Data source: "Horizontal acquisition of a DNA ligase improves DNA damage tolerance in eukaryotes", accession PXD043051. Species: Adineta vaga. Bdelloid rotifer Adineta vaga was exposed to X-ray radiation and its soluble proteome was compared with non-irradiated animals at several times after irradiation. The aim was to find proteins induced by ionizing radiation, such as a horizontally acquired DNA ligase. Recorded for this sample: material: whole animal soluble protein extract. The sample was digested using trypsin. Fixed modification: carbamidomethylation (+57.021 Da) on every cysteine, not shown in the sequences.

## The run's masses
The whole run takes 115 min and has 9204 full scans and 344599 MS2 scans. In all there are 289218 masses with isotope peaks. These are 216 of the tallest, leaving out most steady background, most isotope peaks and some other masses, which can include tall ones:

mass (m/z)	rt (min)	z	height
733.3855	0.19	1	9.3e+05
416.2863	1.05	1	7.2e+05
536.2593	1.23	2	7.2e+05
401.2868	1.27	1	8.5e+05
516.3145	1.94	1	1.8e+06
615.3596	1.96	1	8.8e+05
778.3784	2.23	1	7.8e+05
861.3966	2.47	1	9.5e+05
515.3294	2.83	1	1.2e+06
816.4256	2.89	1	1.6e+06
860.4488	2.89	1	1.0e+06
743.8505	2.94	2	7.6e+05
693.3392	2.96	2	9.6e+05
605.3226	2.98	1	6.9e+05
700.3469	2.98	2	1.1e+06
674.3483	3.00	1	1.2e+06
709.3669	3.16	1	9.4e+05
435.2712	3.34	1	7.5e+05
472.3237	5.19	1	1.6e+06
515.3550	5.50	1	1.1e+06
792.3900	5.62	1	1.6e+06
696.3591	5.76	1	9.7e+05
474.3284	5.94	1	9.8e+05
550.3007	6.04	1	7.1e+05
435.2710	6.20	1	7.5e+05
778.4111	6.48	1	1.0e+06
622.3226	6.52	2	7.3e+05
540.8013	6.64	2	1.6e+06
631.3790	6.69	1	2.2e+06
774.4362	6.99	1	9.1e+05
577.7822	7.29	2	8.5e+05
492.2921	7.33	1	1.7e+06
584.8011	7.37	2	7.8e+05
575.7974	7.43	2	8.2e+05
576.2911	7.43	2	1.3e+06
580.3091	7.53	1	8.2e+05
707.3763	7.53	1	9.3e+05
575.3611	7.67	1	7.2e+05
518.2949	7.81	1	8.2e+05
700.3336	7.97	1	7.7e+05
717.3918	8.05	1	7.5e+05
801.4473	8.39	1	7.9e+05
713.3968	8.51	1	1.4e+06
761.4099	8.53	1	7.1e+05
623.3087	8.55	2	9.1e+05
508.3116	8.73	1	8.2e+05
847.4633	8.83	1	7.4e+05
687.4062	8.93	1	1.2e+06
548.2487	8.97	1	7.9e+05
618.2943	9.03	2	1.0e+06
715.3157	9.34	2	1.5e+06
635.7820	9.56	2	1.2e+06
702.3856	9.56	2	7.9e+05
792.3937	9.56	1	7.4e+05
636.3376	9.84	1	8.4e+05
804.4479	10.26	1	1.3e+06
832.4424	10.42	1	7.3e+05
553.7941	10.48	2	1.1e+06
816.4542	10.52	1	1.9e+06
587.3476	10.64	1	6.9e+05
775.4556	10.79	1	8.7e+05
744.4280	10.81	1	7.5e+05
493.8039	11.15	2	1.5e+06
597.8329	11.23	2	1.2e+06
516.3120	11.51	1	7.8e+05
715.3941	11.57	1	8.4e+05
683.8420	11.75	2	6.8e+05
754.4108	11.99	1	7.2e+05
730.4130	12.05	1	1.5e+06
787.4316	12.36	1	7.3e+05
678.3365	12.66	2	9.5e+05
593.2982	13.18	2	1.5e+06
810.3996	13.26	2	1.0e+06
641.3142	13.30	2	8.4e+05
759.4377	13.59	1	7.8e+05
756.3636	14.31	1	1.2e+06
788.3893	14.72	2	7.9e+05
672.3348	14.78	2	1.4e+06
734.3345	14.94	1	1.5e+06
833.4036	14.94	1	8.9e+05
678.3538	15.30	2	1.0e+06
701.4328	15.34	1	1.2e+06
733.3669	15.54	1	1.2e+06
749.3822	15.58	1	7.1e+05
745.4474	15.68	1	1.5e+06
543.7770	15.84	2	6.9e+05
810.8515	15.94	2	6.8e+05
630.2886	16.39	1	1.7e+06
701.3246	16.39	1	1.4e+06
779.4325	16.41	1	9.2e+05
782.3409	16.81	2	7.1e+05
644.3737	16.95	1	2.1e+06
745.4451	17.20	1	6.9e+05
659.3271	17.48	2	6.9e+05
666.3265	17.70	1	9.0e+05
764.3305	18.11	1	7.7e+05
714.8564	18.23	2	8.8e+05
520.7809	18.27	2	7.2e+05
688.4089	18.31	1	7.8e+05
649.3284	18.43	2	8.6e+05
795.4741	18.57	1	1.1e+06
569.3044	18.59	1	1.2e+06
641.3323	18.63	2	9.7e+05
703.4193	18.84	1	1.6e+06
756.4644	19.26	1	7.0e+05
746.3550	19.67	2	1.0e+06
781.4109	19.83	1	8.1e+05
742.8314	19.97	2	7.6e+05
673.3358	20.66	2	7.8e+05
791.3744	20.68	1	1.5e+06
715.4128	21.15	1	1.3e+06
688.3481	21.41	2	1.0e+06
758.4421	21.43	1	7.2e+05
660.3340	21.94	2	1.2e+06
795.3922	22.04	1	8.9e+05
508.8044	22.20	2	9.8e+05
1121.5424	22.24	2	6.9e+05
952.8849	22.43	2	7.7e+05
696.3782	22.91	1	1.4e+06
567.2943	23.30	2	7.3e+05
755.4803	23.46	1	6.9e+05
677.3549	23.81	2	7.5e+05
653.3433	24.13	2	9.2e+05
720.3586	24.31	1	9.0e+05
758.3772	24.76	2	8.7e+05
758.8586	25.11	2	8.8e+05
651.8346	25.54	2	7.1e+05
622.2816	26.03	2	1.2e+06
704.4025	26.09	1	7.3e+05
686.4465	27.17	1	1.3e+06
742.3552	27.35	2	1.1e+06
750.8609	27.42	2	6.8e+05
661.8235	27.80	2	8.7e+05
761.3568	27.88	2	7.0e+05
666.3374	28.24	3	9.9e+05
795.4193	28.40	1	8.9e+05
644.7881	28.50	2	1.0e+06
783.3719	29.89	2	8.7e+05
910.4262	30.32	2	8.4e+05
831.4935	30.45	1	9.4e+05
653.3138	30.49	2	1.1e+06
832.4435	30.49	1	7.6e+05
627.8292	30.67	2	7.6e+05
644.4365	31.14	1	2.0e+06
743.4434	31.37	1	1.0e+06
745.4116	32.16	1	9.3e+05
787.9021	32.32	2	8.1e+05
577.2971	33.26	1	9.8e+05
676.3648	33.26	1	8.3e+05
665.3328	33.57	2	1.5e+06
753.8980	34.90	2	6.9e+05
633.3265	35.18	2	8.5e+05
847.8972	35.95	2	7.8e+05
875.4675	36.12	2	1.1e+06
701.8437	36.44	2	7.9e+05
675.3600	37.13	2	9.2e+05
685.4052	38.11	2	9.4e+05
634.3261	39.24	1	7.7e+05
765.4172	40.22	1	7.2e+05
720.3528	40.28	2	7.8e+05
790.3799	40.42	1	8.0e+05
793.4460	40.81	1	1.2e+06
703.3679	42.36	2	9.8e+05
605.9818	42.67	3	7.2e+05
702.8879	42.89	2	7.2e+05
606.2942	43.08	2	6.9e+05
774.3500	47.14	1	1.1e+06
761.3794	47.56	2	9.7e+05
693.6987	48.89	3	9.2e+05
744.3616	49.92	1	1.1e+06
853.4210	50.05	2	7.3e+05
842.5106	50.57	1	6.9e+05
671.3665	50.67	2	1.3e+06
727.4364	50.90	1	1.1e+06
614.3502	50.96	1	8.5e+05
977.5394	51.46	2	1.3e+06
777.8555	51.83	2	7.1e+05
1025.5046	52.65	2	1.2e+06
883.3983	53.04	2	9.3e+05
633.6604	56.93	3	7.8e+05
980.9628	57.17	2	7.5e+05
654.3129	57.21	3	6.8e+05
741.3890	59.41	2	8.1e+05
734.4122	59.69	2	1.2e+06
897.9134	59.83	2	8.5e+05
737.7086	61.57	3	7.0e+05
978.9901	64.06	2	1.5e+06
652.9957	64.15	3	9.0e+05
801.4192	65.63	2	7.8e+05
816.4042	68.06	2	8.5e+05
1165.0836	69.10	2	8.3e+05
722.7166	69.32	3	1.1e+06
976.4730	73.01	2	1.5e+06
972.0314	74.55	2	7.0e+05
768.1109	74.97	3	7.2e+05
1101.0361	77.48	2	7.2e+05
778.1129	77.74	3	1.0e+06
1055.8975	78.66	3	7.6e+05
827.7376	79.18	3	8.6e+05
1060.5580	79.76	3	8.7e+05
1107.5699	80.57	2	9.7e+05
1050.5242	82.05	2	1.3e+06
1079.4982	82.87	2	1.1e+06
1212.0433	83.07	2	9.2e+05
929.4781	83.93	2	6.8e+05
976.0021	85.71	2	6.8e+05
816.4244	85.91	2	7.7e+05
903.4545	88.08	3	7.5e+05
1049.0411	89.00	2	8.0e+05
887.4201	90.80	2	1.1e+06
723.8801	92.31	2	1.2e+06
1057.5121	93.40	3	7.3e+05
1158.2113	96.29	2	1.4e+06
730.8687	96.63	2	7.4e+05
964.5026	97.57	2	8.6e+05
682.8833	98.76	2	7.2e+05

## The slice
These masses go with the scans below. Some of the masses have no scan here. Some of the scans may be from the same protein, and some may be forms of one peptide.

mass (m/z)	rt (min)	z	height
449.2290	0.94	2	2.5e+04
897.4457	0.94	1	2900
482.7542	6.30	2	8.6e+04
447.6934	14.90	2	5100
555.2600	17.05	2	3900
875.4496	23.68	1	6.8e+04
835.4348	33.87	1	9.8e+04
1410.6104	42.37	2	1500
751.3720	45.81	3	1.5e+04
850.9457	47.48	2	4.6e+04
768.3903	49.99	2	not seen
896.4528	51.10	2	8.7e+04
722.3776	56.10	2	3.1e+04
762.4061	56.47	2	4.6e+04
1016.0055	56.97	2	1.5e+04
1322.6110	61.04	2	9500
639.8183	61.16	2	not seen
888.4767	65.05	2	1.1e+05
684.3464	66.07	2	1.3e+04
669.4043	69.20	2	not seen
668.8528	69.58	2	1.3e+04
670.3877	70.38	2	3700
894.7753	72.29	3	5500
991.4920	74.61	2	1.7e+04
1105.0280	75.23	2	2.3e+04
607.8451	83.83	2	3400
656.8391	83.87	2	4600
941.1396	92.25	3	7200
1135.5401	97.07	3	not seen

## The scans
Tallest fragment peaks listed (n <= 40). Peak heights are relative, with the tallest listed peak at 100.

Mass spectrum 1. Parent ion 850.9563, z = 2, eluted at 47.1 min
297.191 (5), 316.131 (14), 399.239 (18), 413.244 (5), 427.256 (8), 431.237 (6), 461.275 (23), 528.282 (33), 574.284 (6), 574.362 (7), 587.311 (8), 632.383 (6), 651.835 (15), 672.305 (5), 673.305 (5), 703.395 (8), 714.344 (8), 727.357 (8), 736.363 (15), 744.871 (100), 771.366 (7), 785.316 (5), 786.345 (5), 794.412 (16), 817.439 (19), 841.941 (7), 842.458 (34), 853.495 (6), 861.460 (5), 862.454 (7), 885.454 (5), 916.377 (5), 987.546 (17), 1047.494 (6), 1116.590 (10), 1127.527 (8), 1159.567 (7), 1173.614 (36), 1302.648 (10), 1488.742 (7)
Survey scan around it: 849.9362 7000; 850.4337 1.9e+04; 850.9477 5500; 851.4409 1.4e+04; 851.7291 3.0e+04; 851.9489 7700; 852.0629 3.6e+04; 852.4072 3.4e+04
Labelled peaks:
mz,ion
316.13,internal WE
399.24,b3
461.28,y4
528.28,b4
574.36,y5
587.31,y11++
651.84,y12++
703.40,y6
714.34,b6
736.36,y13-NH3++
744.87,y13++
771.37,b7
794.41,y14++
817.44,y7
841.94,prec-H2O++
987.55,y9
1116.59,y10
1127.53,b10
1173.61,y11
1302.65,y12
1488.74,y13
Interpretation: IVWEGEGINEIGKEK
Confidence in the match: 0.90
Protein: GDP-mannose 4,6-dehydratase (BJG266_LOCUS6865, A0A813UUI6, Adineta steineri)

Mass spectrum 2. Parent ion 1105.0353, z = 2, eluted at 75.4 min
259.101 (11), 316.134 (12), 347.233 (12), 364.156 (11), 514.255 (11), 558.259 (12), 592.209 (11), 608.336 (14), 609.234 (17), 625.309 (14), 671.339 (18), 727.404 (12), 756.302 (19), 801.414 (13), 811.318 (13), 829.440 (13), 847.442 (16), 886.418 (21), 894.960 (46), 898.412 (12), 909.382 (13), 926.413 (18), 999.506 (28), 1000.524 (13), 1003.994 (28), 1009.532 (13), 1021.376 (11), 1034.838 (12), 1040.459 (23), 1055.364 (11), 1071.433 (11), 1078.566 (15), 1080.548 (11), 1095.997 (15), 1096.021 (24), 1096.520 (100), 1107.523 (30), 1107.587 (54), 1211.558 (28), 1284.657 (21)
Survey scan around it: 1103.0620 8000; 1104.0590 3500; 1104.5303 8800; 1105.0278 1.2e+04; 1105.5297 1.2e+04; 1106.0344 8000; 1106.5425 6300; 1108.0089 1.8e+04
Labelled peaks:
mz,ion
364.16,b3
592.21,b5-NH3
609.23,b5
625.31,y5
756.30,b6
886.42,y7
898.41,a8
909.38,b8-NH3
926.41,b8
999.51,y8
1040.46,b9
1096.02,prec-H2O++
1096.52,prec-NH3++
Interpretation: EAYNMFAVNGILFNHESPR
Confidence in the match: 0.90
Protein: GDP-mannose 4,6-dehydratase (BJG266_LOCUS6865, A0A813UUI6, Adineta steineri)

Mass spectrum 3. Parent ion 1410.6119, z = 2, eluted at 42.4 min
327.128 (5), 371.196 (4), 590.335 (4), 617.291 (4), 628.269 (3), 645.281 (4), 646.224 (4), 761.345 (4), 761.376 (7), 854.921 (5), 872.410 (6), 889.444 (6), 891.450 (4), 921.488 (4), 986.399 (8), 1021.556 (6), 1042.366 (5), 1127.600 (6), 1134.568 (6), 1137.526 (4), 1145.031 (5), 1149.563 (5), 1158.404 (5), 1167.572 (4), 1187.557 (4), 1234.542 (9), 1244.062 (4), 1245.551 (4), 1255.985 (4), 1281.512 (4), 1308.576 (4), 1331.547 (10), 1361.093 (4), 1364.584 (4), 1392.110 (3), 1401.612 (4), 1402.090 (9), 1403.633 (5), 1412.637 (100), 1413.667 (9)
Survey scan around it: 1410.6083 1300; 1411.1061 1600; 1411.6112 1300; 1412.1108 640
Labelled peaks: no assignments
Interpretation: no reliable match

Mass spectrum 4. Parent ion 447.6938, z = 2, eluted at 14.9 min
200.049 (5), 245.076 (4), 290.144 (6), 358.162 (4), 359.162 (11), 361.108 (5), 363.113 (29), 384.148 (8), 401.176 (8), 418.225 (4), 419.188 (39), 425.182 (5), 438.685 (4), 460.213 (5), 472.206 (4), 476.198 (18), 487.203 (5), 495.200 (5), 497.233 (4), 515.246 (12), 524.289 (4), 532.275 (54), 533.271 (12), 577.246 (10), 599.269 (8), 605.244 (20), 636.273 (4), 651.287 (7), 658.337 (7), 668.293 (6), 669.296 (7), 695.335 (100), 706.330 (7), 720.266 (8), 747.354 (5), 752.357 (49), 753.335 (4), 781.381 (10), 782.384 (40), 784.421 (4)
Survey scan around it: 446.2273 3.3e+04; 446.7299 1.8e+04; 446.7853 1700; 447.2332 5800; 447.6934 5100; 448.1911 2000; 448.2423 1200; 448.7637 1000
Labelled peaks: no assignments
Interpretation: no peptide assigned

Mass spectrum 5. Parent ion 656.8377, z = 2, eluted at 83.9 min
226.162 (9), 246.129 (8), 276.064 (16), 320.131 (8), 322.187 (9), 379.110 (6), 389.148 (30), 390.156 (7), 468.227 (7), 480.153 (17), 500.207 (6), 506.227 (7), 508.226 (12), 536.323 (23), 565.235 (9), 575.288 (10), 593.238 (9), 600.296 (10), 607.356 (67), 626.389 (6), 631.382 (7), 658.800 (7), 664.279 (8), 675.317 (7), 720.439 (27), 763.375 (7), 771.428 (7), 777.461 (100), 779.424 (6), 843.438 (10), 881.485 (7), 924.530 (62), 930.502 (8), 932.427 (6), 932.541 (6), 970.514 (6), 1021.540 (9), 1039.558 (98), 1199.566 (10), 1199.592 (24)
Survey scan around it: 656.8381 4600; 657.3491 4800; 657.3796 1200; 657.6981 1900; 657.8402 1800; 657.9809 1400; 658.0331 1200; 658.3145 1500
Labelled peaks:
mz,ion
246.13,a2
276.06,internal CD
322.19,y2
389.15,b3
480.15,internal CDFG
536.32,y4
593.24,b5
600.30,y10++
607.36,y5
720.44,y6
777.46,y7
924.53,y8
1021.54,y9-H2O
1039.56,y9
1199.59,y10
Interpretation: ICDFGLATLFR
Confidence in the match: 0.99
Protein: non-specific serine/threonine protein kinase (EDS130_LOCUS14593, A0A815T9T7, Adineta ricciae)

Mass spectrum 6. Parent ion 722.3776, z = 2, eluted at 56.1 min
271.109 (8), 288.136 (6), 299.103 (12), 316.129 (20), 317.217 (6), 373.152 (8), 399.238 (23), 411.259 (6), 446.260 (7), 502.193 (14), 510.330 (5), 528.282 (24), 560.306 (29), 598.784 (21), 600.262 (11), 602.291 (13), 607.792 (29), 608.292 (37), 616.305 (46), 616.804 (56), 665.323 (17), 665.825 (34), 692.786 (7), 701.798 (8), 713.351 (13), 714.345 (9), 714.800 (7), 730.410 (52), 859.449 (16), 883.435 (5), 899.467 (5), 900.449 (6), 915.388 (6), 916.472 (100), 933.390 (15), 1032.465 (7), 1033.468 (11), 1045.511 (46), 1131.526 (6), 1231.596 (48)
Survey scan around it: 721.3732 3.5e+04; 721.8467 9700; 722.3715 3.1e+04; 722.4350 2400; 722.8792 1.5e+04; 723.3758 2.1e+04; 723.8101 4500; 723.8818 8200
Relative to scan 1, this peptide measures about 257.16 Da lighter. The peaks in common include that scan's b3, b4 and b6. Moved by the same mass, divided by the ion's charge: scan 1's y10 to 859.45 (y8 here), y11 to 916.47 (y9 here), y12 to 1045.51 (y10 here), y13 to 1231.60 (y11 here), y13++ to 616.31 (y11++ here).
Labelled peaks:
mz,ion
288.14,internal WE-CO
316.13,internal WE
317.22,y3
373.15,internal WEG
399.24,b3
446.26,y4
502.19,internal WEGE
528.28,b4
560.31,y5
607.79,y11-NH3++
608.29,y11-NH3++ isotope
616.31,y11++
616.80,y11++ isotope
665.83,y12++
714.35,b6
730.41,y7
859.45,y8
916.47,y9
1045.51,y10
1231.60,y11
Interpretation: IVWEGEGINEIGK
Confidence in the match: 0.99
Protein: GDP-mannose 4,6-dehydratase (BJG266_LOCUS6865, A0A813UUI6, Adineta steineri)

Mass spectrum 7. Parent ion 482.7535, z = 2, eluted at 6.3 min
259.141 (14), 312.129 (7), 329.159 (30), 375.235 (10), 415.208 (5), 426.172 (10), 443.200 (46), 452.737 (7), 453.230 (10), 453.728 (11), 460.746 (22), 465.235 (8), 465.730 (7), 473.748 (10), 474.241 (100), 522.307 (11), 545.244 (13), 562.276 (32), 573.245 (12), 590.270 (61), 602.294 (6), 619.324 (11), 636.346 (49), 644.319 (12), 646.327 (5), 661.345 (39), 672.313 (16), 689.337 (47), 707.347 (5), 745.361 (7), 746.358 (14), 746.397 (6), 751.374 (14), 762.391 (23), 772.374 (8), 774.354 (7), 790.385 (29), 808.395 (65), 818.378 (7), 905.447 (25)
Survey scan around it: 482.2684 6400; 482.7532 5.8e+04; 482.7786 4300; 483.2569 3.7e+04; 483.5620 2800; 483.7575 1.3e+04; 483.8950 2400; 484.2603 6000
Labelled peaks:
mz,ion
259.14,y2-NH3
312.13,b3-NH3
329.16,b3
375.24,y3
415.21,a4
426.17,b4-NH3
443.20,b4
473.75,prec-H2O++
474.24,prec-NH3++
522.31,y4
562.28,a5
573.25,b5-NH3
590.27,b5
619.32,y5-NH3
636.35,y5
661.35,a6
672.31,b6-NH3
689.34,b6
751.37,y6
762.39,a7
772.37,b7-H2O
790.39,b7
808.40,y7
Interpretation: RGDNFVTR
Confidence in the match: 0.99
Protein: GDP-mannose 4,6-dehydratase (BJG266_LOCUS6865, A0A813UUI6, Adineta steineri)

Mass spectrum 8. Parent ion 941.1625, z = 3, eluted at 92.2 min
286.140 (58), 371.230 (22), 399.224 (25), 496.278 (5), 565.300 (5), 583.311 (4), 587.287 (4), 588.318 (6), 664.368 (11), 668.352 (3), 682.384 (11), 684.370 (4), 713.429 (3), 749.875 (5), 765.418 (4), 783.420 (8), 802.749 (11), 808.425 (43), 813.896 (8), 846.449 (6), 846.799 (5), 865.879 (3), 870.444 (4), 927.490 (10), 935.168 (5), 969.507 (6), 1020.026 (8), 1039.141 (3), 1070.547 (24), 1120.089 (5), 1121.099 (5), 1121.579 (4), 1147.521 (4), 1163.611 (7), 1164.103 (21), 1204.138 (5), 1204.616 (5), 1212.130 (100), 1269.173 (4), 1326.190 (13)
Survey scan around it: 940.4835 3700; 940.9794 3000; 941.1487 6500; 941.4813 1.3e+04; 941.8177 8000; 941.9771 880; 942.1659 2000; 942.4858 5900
Labelled peaks:
mz,ion
286.14,b3
371.23,a4
399.22,b4
496.28,b5
565.30,b6-H2O
583.31,b6
588.32,y4
664.37,b7-H2O
668.35,y11++
682.38,b7
684.37,internal PSVTWI
749.88,y12++
765.42,b8-H2O
783.42,b8
813.90,y13++
870.44,y14++
935.17,prec-H2O+++
969.51,b9
1020.03,y16++
1070.55,y17++
1120.09,y18++
1163.61,y19++
1212.13,y20++
1326.19,y22++
Interpretation: GLDLPSVTWILQYHPTSPIDYIHR
Confidence in the match: 0.99
Protein: ATP-dependent RNA helicase (JYZ213_LOCUS16173, A0A814H2P8, Adineta steineri)

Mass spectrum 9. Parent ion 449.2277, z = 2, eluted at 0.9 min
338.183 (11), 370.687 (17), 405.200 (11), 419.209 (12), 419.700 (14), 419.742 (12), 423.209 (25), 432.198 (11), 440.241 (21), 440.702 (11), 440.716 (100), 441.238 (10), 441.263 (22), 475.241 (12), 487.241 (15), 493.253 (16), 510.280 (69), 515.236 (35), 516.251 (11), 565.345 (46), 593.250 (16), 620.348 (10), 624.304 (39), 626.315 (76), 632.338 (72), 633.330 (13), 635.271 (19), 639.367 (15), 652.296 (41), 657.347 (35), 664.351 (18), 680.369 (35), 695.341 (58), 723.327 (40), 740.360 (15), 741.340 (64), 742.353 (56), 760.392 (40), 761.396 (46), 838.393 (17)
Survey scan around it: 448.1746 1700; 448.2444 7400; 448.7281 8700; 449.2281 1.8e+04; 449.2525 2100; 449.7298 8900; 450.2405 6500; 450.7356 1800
Labelled peaks:
mz,ion
423.21,y4-NH3
440.24,y4
440.72,prec-NH3++
487.24,a4
515.24,b4
624.30,a5
626.32,y5
635.27,b5-NH3
652.30,b5
695.34,a6
723.33,b6
741.34,y6
Interpretation: RDWGHAR
Confidence in the match: 0.99
Protein: GDP-mannose 4,6-dehydratase (BJG266_LOCUS6865, A0A813UUI6, Adineta steineri)

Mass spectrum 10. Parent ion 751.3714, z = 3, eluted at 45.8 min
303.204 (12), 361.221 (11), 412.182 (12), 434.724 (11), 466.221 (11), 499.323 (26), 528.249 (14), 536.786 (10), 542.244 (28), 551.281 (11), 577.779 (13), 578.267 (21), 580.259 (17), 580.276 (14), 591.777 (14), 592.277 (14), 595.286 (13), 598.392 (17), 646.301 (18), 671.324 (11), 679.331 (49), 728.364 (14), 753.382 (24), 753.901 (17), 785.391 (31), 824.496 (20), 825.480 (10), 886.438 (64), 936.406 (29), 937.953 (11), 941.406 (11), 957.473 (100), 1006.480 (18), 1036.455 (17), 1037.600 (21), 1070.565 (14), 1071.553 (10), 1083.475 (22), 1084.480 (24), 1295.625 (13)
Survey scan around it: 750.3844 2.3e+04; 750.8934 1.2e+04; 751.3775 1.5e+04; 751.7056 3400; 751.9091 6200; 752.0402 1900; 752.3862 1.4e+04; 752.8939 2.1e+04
Labelled peaks:
mz,ion
361.22,y3
434.72,y8-H2O++
542.24,b9++
578.27,b5-NH3
591.78,b10++
592.28,b10++ isotope
595.29,b5
728.36,y6
785.39,y7
886.44,y8
936.41,b8
957.47,y9
1070.57,y10
1083.48,b9
1084.48,b9 isotope
1295.63,b11
Interpretation: LQHDTPEDFVIATGETHSVR
Confidence in the match: 0.90
Protein: GDP-mannose 4,6-dehydratase (BJG266_LOCUS6865, A0A813UUI6, Adineta steineri)

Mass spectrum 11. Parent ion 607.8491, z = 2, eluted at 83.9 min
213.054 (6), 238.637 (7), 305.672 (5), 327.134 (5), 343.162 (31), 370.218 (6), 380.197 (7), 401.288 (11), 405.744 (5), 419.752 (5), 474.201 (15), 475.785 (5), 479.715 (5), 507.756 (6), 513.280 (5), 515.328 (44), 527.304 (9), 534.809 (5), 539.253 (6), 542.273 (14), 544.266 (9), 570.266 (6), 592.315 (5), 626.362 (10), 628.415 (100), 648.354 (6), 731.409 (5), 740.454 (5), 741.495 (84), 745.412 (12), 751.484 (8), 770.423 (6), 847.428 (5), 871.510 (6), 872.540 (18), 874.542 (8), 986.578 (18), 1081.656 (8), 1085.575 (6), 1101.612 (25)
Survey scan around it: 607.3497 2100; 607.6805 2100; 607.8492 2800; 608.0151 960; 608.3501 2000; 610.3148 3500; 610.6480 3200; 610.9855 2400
Labelled peaks:
mz,ion
343.16,b3
401.29,y3
474.20,b4
515.33,y4
570.27,b5-NH3
628.42,y5
741.50,y6
872.54,y7
986.58,y8
1101.61,y9
Interpretation: IDNMILNLLR
Confidence in the match: 0.99
Protein: non-specific serine/threonine protein kinase (EDS130_LOCUS14593, A0A815T9T7, Adineta ricciae)

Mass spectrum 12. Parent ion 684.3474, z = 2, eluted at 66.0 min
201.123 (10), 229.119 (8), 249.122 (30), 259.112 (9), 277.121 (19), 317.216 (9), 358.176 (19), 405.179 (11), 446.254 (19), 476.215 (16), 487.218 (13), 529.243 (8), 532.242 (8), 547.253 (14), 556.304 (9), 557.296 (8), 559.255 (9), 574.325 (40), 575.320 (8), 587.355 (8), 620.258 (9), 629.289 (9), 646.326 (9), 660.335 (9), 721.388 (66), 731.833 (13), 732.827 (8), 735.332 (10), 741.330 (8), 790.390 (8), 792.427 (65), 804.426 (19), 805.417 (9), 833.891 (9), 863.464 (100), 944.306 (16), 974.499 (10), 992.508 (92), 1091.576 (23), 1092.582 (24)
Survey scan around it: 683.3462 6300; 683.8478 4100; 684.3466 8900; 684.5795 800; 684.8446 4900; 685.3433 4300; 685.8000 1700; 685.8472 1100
Labelled peaks:
mz,ion
201.12,internal VE-CO
229.12,internal VE
249.12,a2
259.11,b2-H2O
277.12,b2
317.22,y3
358.18,b3-H2O
405.18,internal FQE
446.25,y4
476.22,internal AFQE
487.22,b4-H2O
556.30,y5-H2O
557.30,y5-NH3
574.33,y5
629.29,b6-H2O
721.39,y6
792.43,y7
863.46,y8
974.50,y9-H2O
992.51,y9
1091.58,y10
1092.58,y10 isotope
Interpretation: EFVEAAFQEIGK
Confidence in the match: 0.99
Protein: GDP-mannose 4,6-dehydratase (BJG266_LOCUS6865, A0A813UUI6, Adineta steineri)

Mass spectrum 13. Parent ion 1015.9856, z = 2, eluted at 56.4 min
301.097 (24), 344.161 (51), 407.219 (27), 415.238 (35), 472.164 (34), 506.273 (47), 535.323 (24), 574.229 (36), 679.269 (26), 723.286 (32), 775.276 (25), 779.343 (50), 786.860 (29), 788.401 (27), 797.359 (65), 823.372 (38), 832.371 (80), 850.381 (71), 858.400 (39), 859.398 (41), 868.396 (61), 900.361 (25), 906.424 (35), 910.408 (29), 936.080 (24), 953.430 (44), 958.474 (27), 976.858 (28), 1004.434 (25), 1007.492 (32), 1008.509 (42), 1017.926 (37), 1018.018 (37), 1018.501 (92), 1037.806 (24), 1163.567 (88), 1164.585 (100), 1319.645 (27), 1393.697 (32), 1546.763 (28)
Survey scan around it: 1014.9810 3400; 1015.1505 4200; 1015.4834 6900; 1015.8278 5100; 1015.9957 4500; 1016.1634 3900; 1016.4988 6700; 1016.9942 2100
Labelled peaks:
mz,ion
779.34,b7-H2O
797.36,b7
850.38,b8-H2O
858.40,y15++
868.40,b8
1163.57,y10
Interpretation: LTTYCGTAPYSSPEVWAK
Confidence in the match: 0.60
Protein: non-specific serine/threonine protein kinase (EDS130_LOCUS14593, A0A815T9T7, Adineta ricciae), if the peptide is right

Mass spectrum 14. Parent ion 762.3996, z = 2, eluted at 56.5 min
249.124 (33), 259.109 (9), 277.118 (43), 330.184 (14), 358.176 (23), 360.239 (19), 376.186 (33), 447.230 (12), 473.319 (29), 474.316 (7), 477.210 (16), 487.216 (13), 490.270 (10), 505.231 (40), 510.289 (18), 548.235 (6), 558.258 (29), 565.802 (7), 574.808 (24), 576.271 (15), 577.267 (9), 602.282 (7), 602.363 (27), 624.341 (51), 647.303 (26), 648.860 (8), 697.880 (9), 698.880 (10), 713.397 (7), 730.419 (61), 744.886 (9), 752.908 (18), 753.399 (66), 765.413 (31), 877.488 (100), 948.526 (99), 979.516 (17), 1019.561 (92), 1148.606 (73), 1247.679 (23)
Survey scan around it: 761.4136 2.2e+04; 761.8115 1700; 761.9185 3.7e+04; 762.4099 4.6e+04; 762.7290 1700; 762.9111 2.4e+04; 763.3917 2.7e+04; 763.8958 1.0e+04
Against scan 12, the neutral mass is about 156.10 Da heavier. The peaks in common include that scan's b2. Shifted by that mass: that scan's y3 to 473.32 (y4 here), y4 to 602.36 (y5 here), y5 to 730.42 (y6 here), y6 to 877.49 (y7 here), y7 to 948.53 (y8 here).
Labelled peaks:
mz,ion
249.12,a2
259.11,b2-H2O
277.12,b2
358.18,b3-H2O
360.24,y3
376.19,b3
473.32,y4
487.22,b4-H2O
505.23,b4
510.29,y9++
558.26,b5-H2O
565.80,y10-H2O++
574.81,y10++
576.27,b5
602.36,y5
624.34,y11++
647.30,b6
697.88,y12++
713.40,y6-NH3
730.42,y6
753.40,prec-H2O++
877.49,y7
948.53,y8
1019.56,y9
1148.61,y10
1247.68,y11
Interpretation: EFVEAAFQEIGKR
Confidence in the match: 0.99
Protein: GDP-mannose 4,6-dehydratase (BJG266_LOCUS6865, A0A813UUI6, Adineta steineri)

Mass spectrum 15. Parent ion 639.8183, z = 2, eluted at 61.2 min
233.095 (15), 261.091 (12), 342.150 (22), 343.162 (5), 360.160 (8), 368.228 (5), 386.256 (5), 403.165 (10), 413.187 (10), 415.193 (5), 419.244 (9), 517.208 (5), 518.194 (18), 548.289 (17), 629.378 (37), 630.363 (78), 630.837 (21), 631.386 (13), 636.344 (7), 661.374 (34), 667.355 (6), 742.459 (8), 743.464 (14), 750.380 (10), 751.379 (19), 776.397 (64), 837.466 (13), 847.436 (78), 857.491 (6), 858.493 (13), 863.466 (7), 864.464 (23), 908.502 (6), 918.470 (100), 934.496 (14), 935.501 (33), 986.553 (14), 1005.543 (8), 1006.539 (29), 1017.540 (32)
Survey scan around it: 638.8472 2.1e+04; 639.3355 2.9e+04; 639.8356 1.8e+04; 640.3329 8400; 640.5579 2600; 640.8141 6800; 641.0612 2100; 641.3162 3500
Labelled peaks:
mz,ion
233.10,a2
261.09,b2
342.15,b3-H2O
360.16,b3
413.19,b4-H2O
419.24,y3
548.29,y4
661.37,y5
776.40,y6
847.44,y7
918.47,y8
1017.54,y9
Interpretation: EMVAADIELMR picked at isotope +1
Confidence in the match: 0.99
Protein: GDP-mannose 4,6-dehydratase (BJG266_LOCUS6865, A0A813UUI6, Adineta steineri)

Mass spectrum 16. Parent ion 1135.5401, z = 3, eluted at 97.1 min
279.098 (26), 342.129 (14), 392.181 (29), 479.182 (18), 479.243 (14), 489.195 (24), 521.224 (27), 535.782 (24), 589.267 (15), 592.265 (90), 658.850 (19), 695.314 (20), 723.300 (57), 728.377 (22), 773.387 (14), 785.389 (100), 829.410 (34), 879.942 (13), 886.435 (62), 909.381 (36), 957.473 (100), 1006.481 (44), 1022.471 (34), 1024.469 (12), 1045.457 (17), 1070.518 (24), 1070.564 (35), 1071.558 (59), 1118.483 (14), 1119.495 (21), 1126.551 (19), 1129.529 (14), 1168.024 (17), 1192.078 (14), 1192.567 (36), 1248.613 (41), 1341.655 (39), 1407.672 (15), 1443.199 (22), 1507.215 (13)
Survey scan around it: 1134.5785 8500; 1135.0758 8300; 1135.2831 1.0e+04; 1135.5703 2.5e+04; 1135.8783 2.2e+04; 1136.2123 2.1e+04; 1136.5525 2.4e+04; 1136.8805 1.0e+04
Against scan 10, this peptide measures about 1152.51 Da heavier. Recurring here: scan 10's y6, y7, y8, y9 and y10. Moved by the same mass, divided by the ion's charge: that scan's b9++ to 1118.48 (b18++ here), b10++ to 1168.02 (b19++ here).
Labelled peaks:
mz,ion
279.10,b2
342.13,internal PED
392.18,b3
479.24,y9++
489.20,internal PEDF
521.22,b4
535.78,y10++
592.27,b5
658.85,y12++
723.30,b6
728.38,y6
785.39,y7
829.41,y15++
879.94,y16++
886.44,y8
909.38,b7
957.47,y9
1022.47,b8
1070.56,y10
1118.48,b18++
1126.55,y20++
1129.53,prec-H2O+++
1168.02,b19++
1192.08,y21++
1248.61,y22++
1341.66,y23++
1507.22,y26++
Interpretation: DYIEAMWLMLQHDTPEDFVIATGETHSVR
Confidence in the match: 0.99
Protein: GDP-mannose 4,6-dehydratase (BJG266_LOCUS6865, A0A813UUI6, Adineta steineri)

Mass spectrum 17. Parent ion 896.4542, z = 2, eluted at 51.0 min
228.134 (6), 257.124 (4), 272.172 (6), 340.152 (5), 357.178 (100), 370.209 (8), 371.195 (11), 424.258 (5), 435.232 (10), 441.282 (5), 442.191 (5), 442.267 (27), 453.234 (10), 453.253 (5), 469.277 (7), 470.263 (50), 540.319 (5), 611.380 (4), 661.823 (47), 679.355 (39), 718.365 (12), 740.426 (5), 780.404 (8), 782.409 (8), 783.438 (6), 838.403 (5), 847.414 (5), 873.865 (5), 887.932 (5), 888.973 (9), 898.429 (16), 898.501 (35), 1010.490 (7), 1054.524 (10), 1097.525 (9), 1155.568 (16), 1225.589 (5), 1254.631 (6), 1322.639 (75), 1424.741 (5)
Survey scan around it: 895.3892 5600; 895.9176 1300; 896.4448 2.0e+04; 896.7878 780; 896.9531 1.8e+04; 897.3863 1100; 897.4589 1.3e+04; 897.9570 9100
Labelled peaks:
mz,ion
228.13,b2
272.17,y2
340.15,b3-NH3
357.18,b3
371.20,internal QEI
435.23,y3
442.19,internal PQSE
442.27,a4
453.23,b4-NH3
470.26,b4
661.82,y11++
679.36,y5
718.37,y12++
780.40,y6
782.41,b7
838.40,y14-NH3++
887.93,prec-NH3++
1010.49,y8
1097.53,y9
1225.59,y10
1322.64,y11
Interpretation: VQEIPQSETTPFYPR
Confidence in the match: 0.99
Protein: GDP-mannose 4,6-dehydratase (BJG266_LOCUS6865, A0A813UUI6, Adineta steineri)

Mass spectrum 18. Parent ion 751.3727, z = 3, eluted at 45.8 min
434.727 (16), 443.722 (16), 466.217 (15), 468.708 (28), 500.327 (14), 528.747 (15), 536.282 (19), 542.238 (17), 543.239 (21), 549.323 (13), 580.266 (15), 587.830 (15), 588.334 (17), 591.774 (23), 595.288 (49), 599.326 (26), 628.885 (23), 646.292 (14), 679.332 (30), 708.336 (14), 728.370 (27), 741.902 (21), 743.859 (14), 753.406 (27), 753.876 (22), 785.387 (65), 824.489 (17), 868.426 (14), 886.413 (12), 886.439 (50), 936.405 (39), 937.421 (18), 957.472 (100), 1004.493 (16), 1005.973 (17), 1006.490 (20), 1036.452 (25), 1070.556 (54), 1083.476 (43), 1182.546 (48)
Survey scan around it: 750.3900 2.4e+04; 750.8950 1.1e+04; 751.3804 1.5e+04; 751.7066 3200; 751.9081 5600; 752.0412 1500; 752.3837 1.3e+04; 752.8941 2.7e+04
Same precursor as scan 10 and at about the same time. Recurring here: that scan's b9, b9++, b10++, y6, y7, y8, y9 and y10.
Labelled peaks:
mz,ion
443.72,y8++
468.71,b8++
542.24,b9++
591.77,b10++
595.29,b5
599.33,y5
728.37,y6
753.88,b14-H2O++
785.39,y7
868.43,y8-H2O
886.44,y8
936.41,b8
957.47,y9
1005.97,y18++
1070.56,y10
1083.48,b9
1182.55,b10
Interpretation: LQHDTPEDFVIATGETHSVR
Confidence in the match: 0.99
Protein: GDP-mannose 4,6-dehydratase (BJG266_LOCUS6865, A0A813UUI6, Adineta steineri)

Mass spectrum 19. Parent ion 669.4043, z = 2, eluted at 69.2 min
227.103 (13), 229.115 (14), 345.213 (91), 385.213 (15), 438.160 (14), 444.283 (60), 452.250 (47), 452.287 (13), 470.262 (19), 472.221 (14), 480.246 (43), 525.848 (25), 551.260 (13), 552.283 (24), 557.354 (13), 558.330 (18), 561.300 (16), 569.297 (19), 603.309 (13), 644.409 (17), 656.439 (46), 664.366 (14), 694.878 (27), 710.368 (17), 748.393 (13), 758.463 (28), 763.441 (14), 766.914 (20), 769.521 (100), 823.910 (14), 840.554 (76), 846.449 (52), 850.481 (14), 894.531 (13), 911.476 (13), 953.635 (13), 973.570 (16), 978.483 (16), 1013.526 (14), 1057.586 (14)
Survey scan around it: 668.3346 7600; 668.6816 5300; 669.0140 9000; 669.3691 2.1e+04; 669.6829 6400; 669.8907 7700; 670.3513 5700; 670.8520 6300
Labelled peaks:
mz,ion
345.21,y3
444.28,y4
480.25,b5-H2O
525.85,y10++
569.30,b6
656.44,y6
664.37,b7-H2O
763.44,b8-H2O
769.52,y7
840.55,y8
894.53,b9
953.64,y9
Interpretation: ETGPIAIVLVPTK
Confidence in the match: 0.99
Protein: ATP-dependent RNA helicase (JYZ213_LOCUS16173, A0A814H2P8, Adineta steineri)

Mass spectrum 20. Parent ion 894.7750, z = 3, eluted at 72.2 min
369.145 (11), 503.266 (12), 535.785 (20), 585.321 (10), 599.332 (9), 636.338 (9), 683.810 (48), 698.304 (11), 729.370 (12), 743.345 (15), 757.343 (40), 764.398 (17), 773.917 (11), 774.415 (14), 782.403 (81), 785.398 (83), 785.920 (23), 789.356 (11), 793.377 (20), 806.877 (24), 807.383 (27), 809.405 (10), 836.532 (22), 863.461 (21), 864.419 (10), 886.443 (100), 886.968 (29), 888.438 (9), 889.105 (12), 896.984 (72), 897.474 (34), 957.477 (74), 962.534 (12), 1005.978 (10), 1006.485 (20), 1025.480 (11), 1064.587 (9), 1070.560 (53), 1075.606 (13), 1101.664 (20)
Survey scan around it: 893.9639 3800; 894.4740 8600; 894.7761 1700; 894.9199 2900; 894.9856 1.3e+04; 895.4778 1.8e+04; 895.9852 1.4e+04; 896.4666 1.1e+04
Compared with scan 18, the neutral mass is about 430.21 Da heavier. Recurring here: that scan's y5, y7, y8, y9, y10 and y18++. Shifted by that mass, divided by the ion's charge: that scan's b5 to 1025.48 (b8 here), b8++ to 683.81 (b11++ here), b9++ to 757.34 (b12++ here), b10++ to 806.88 (b13++ here).
Labelled peaks:
mz,ion
535.79,y10++
585.32,y11++
599.33,y5
683.81,b11++
757.34,b12++
785.40,y7
806.88,b13++
807.38,b13++ isotope
809.41,b6
886.44,y8
889.11,prec-NH3+++
957.48,y9
1005.98,y18++
1006.49,y18++ isotope
1025.48,b8
1070.56,y10
Interpretation: WLMLQHDTPEDFVIATGETHSVR
Confidence in the match: 0.90
Protein: GDP-mannose 4,6-dehydratase (BJG266_LOCUS6865, A0A813UUI6, Adineta steineri)

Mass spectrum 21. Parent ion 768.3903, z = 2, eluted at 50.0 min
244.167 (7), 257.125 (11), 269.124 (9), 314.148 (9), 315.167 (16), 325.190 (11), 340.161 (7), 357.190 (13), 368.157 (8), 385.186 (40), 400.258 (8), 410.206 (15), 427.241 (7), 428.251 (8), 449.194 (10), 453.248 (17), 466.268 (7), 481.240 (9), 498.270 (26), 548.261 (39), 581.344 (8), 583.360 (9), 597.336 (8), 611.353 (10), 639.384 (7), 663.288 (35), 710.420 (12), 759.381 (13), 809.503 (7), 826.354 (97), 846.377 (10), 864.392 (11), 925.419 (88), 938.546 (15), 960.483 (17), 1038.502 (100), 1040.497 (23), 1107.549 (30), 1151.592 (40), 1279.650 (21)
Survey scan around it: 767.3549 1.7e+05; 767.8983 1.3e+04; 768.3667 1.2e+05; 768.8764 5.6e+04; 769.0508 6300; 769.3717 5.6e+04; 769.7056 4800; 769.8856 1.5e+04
Labelled peaks:
mz,ion
257.13,b3
314.15,b4
357.19,a5
368.16,b5-NH3
385.19,b5
449.19,y3
481.24,b6-NH3
498.27,b6
548.26,y4
583.36,a7
611.35,b7
663.29,y5
710.42,b8
759.38,prec-H2O++
826.35,y6
925.42,y7
1038.50,y8
1151.59,y9
1279.65,y11
Interpretation: GAQGAILVYDVCNR
Confidence in the match: 0.99
Protein: ATP-dependent RNA helicase (JYZ213_LOCUS16173, A0A814H2P8, Adineta steineri)

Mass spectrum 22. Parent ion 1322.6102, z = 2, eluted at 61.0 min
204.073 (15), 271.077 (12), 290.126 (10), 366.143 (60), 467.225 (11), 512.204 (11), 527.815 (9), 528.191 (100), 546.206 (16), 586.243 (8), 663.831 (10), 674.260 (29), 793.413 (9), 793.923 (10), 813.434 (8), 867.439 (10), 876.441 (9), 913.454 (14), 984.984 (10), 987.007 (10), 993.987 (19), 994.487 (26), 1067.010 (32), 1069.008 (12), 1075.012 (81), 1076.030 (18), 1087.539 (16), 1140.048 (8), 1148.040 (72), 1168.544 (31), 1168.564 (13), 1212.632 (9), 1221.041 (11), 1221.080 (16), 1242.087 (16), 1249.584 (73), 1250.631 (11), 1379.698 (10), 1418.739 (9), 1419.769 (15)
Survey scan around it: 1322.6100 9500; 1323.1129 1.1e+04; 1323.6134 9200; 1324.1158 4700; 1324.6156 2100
Labelled peaks: no assignments
Interpretation: not identified

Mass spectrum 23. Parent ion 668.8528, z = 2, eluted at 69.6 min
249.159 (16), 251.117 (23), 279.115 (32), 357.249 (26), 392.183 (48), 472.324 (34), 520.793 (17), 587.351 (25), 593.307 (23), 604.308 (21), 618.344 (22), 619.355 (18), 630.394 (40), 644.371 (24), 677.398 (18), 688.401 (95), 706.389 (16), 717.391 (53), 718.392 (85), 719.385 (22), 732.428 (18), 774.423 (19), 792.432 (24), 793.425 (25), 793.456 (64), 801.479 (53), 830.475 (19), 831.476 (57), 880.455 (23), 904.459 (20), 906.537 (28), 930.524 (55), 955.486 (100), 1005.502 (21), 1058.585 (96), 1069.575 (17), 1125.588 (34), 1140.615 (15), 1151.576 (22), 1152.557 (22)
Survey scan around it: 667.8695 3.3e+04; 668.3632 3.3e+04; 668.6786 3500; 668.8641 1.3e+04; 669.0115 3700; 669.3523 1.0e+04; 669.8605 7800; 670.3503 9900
Labelled peaks:
mz,ion
251.12,a2
279.12,b2
472.32,y4
520.79,y9-H2O++
587.35,y5
688.40,y6
801.48,y7
930.52,y8
1058.59,y9
Interpretation: FMQEITDAIIR
Confidence in the match: 0.99
Protein: Uncharacterized protein (EDS130_LOCUS2823, A0A813Q3D3, Adineta ricciae)
Probably co-isolated: YLDLLINESVR/2 at m/z 667.87, with b3 392.18, y5 604.31, y6 717.39, y7 830.48

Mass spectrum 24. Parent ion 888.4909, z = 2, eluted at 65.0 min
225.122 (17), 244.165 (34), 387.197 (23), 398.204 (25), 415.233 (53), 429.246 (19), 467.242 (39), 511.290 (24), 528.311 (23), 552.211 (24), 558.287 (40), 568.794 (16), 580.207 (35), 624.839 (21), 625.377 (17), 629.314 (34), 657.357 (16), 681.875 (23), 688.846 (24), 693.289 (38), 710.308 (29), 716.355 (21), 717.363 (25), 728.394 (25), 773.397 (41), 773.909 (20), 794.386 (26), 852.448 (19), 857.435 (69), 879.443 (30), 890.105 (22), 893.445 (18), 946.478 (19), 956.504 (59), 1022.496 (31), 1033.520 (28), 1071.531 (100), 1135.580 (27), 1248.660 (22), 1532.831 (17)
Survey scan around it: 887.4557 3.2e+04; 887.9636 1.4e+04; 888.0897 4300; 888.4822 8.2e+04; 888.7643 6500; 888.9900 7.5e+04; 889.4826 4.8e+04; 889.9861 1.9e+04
Labelled peaks:
mz,ion
244.17,y2
398.20,y4-NH3
415.23,y4
467.24,b3
511.29,y5-NH3
528.31,y5
624.84,b10++
794.39,b6
893.45,b7
1022.50,b8
1135.58,b9
1248.66,b10
1532.83,b13
Interpretation: YFRPTEVELLIGNPK
Confidence in the match: 0.99
Protein: GDP-mannose 4,6-dehydratase (BJG266_LOCUS6865, A0A813UUI6, Adineta steineri)

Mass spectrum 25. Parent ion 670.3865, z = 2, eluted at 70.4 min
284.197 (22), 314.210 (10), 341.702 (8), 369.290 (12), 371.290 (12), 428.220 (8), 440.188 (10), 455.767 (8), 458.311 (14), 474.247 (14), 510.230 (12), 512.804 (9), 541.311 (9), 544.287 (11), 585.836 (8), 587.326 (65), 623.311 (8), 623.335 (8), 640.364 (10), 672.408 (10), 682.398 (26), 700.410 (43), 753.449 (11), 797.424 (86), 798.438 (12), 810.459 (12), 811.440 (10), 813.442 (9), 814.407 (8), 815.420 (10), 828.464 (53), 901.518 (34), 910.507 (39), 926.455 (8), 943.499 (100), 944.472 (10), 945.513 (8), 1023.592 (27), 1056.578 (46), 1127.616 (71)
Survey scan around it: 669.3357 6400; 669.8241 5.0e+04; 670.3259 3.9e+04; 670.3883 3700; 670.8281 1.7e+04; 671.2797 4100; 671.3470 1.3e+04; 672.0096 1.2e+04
Labelled peaks:
mz,ion
284.20,b3
474.25,y4
587.33,y5
623.34,b6-NH3
640.36,b6
700.41,y6
753.45,b7
811.44,y7-NH3
828.46,y7
943.50,y8
1056.58,y9
1127.62,y10
Interpretation: LVAIDQLLNNAR
Confidence in the match: 0.99
Protein: U-box domain-containing protein (XAT740_LOCUS48159, A0A816B9R0, Adineta ricciae)
Probably co-isolated: GLFIIDSHGILR/2 at m/z 670.89, with y4 458.31, y6 682.40, y7 797.42, y8 910.51, y9 1023.59

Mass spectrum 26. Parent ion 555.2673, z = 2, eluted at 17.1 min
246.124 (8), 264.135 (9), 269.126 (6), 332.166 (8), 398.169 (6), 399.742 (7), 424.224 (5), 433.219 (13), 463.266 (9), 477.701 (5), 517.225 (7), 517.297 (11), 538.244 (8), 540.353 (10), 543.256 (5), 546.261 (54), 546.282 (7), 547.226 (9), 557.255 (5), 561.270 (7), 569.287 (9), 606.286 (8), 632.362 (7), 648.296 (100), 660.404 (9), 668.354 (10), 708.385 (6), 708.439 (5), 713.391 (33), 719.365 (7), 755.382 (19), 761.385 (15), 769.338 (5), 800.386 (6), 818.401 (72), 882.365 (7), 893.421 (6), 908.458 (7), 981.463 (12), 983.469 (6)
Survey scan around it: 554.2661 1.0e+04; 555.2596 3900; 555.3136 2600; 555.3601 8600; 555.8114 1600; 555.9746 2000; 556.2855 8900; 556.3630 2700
Labelled peaks:
mz,ion
264.14,a2
543.26,y4-H2O
546.26,prec-H2O++
561.27,y4
648.30,y5
761.39,y6
800.39,y7-H2O
818.40,y7
981.46,y8
Interpretation: QYGLSEQER
Confidence in the match: 0.95
Protein: Uncharacterized protein (EDS130_LOCUS2823, A0A813Q3D3, Adineta ricciae)

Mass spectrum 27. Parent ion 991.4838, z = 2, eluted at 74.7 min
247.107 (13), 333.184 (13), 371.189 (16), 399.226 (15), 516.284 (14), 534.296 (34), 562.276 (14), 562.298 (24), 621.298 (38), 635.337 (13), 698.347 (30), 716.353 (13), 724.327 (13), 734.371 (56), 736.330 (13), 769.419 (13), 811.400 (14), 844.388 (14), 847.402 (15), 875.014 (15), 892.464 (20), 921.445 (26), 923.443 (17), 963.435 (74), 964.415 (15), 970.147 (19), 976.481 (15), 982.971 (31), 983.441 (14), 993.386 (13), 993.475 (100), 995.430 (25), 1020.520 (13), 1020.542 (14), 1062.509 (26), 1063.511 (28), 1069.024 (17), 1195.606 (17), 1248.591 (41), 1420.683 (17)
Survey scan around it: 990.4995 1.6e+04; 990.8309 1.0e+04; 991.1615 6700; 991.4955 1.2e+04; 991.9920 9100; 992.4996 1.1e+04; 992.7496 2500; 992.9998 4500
Labelled peaks: no assignments
Interpretation: unidentified

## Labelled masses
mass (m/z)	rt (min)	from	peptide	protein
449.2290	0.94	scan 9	RDWGHAR	GDP-mannose 4,6-dehydratase (A0A813UUI6)
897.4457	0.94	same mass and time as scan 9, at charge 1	RDWGHAR	GDP-mannose 4,6-dehydratase (A0A813UUI6)
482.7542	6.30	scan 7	RGDNFVTR	GDP-mannose 4,6-dehydratase (A0A813UUI6)
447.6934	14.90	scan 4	unknown	-
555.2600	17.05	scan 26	QYGLSEQER	Uncharacterized protein (A0A813Q3D3)
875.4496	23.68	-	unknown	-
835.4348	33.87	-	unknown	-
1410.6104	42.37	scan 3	unknown	-
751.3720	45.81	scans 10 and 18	LQHDTPEDFVIATGETHSVR	GDP-mannose 4,6-dehydratase (A0A813UUI6)
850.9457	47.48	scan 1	IVWEGEGINEIGKEK	GDP-mannose 4,6-dehydratase (A0A813UUI6)
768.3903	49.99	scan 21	GAQGAILVYDVCNR	ATP-dependent RNA helicase (A0A814H2P8)
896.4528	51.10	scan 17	VQEIPQSETTPFYPR	GDP-mannose 4,6-dehydratase (A0A813UUI6)
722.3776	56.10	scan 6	IVWEGEGINEIGK	GDP-mannose 4,6-dehydratase (A0A813UUI6)
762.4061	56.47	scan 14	EFVEAAFQEIGKR	GDP-mannose 4,6-dehydratase (A0A813UUI6)
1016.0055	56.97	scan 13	LTTYCGTAPYSSPEVWAK (uncertain)	non-specific serine/threonine protein kinase (A0A815T9T7), if the peptide is right
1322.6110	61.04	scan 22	unknown	-
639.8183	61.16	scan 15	EMVAADIELMR picked at isotope +1	GDP-mannose 4,6-dehydratase (A0A813UUI6)
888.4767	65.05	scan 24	YFRPTEVELLIGNPK	GDP-mannose 4,6-dehydratase (A0A813UUI6)
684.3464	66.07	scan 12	EFVEAAFQEIGK	GDP-mannose 4,6-dehydratase (A0A813UUI6)
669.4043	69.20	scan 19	ETGPIAIVLVPTK	ATP-dependent RNA helicase (A0A814H2P8)
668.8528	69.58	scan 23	FMQEITDAIIR	Uncharacterized protein (A0A813Q3D3)
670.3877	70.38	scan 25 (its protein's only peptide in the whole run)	LVAIDQLLNNAR	U-box domain-containing protein (A0A816B9R0) (rests on one peptide)
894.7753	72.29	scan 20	WLMLQHDTPEDFVIATGETHSVR	GDP-mannose 4,6-dehydratase (A0A813UUI6)
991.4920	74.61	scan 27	unknown	-
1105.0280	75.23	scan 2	EAYNMFAVNGILFNHESPR	GDP-mannose 4,6-dehydratase (A0A813UUI6)
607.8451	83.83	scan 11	IDNMILNLLR	non-specific serine/threonine protein kinase (A0A815T9T7)
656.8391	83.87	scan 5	ICDFGLATLFR	non-specific serine/threonine protein kinase (A0A815T9T7)
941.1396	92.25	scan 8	GLDLPSVTWILQYHPTSPIDYIHR	ATP-dependent RNA helicase (A0A814H2P8)
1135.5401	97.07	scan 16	DYIEAMWLMLQHDTPEDFVIATGETHSVR	GDP-mannose 4,6-dehydratase (A0A813UUI6)

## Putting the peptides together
- Scans 1, 2, 6, 7, 9, 10, 12, 14, 15, 16, 17, 18, 20 and 24: 13 peptides of GDP-mannose 4,6-dehydratase (BJG266_LOCUS6865, A0A813UUI6, Adineta steineri). These scans cover residues 155-169, 188-214, 240-303, 316-330 and 350-360 of its 365 residues.
- Scans 5 and 11: 2 peptides of non-specific serine/threonine protein kinase (EDS130_LOCUS14593, A0A815T9T7, Adineta ricciae). These scans cover residues 139-149 and 229-238 of its 477 residues. Scan 13 may belong here too.
- Scans 8, 19 and 21: 3 peptides of ATP-dependent RNA helicase (JYZ213_LOCUS16173, A0A814H2P8, Adineta steineri). These scans cover residues 83-96, 375-387 and 957-980 of its 1231 residues.
- Scans 23 and 26: 2 peptides of Uncharacterized protein (EDS130_LOCUS2823, A0A813Q3D3, Adineta ricciae). These scans cover residues 308-316 and 322-332 of its 578 residues.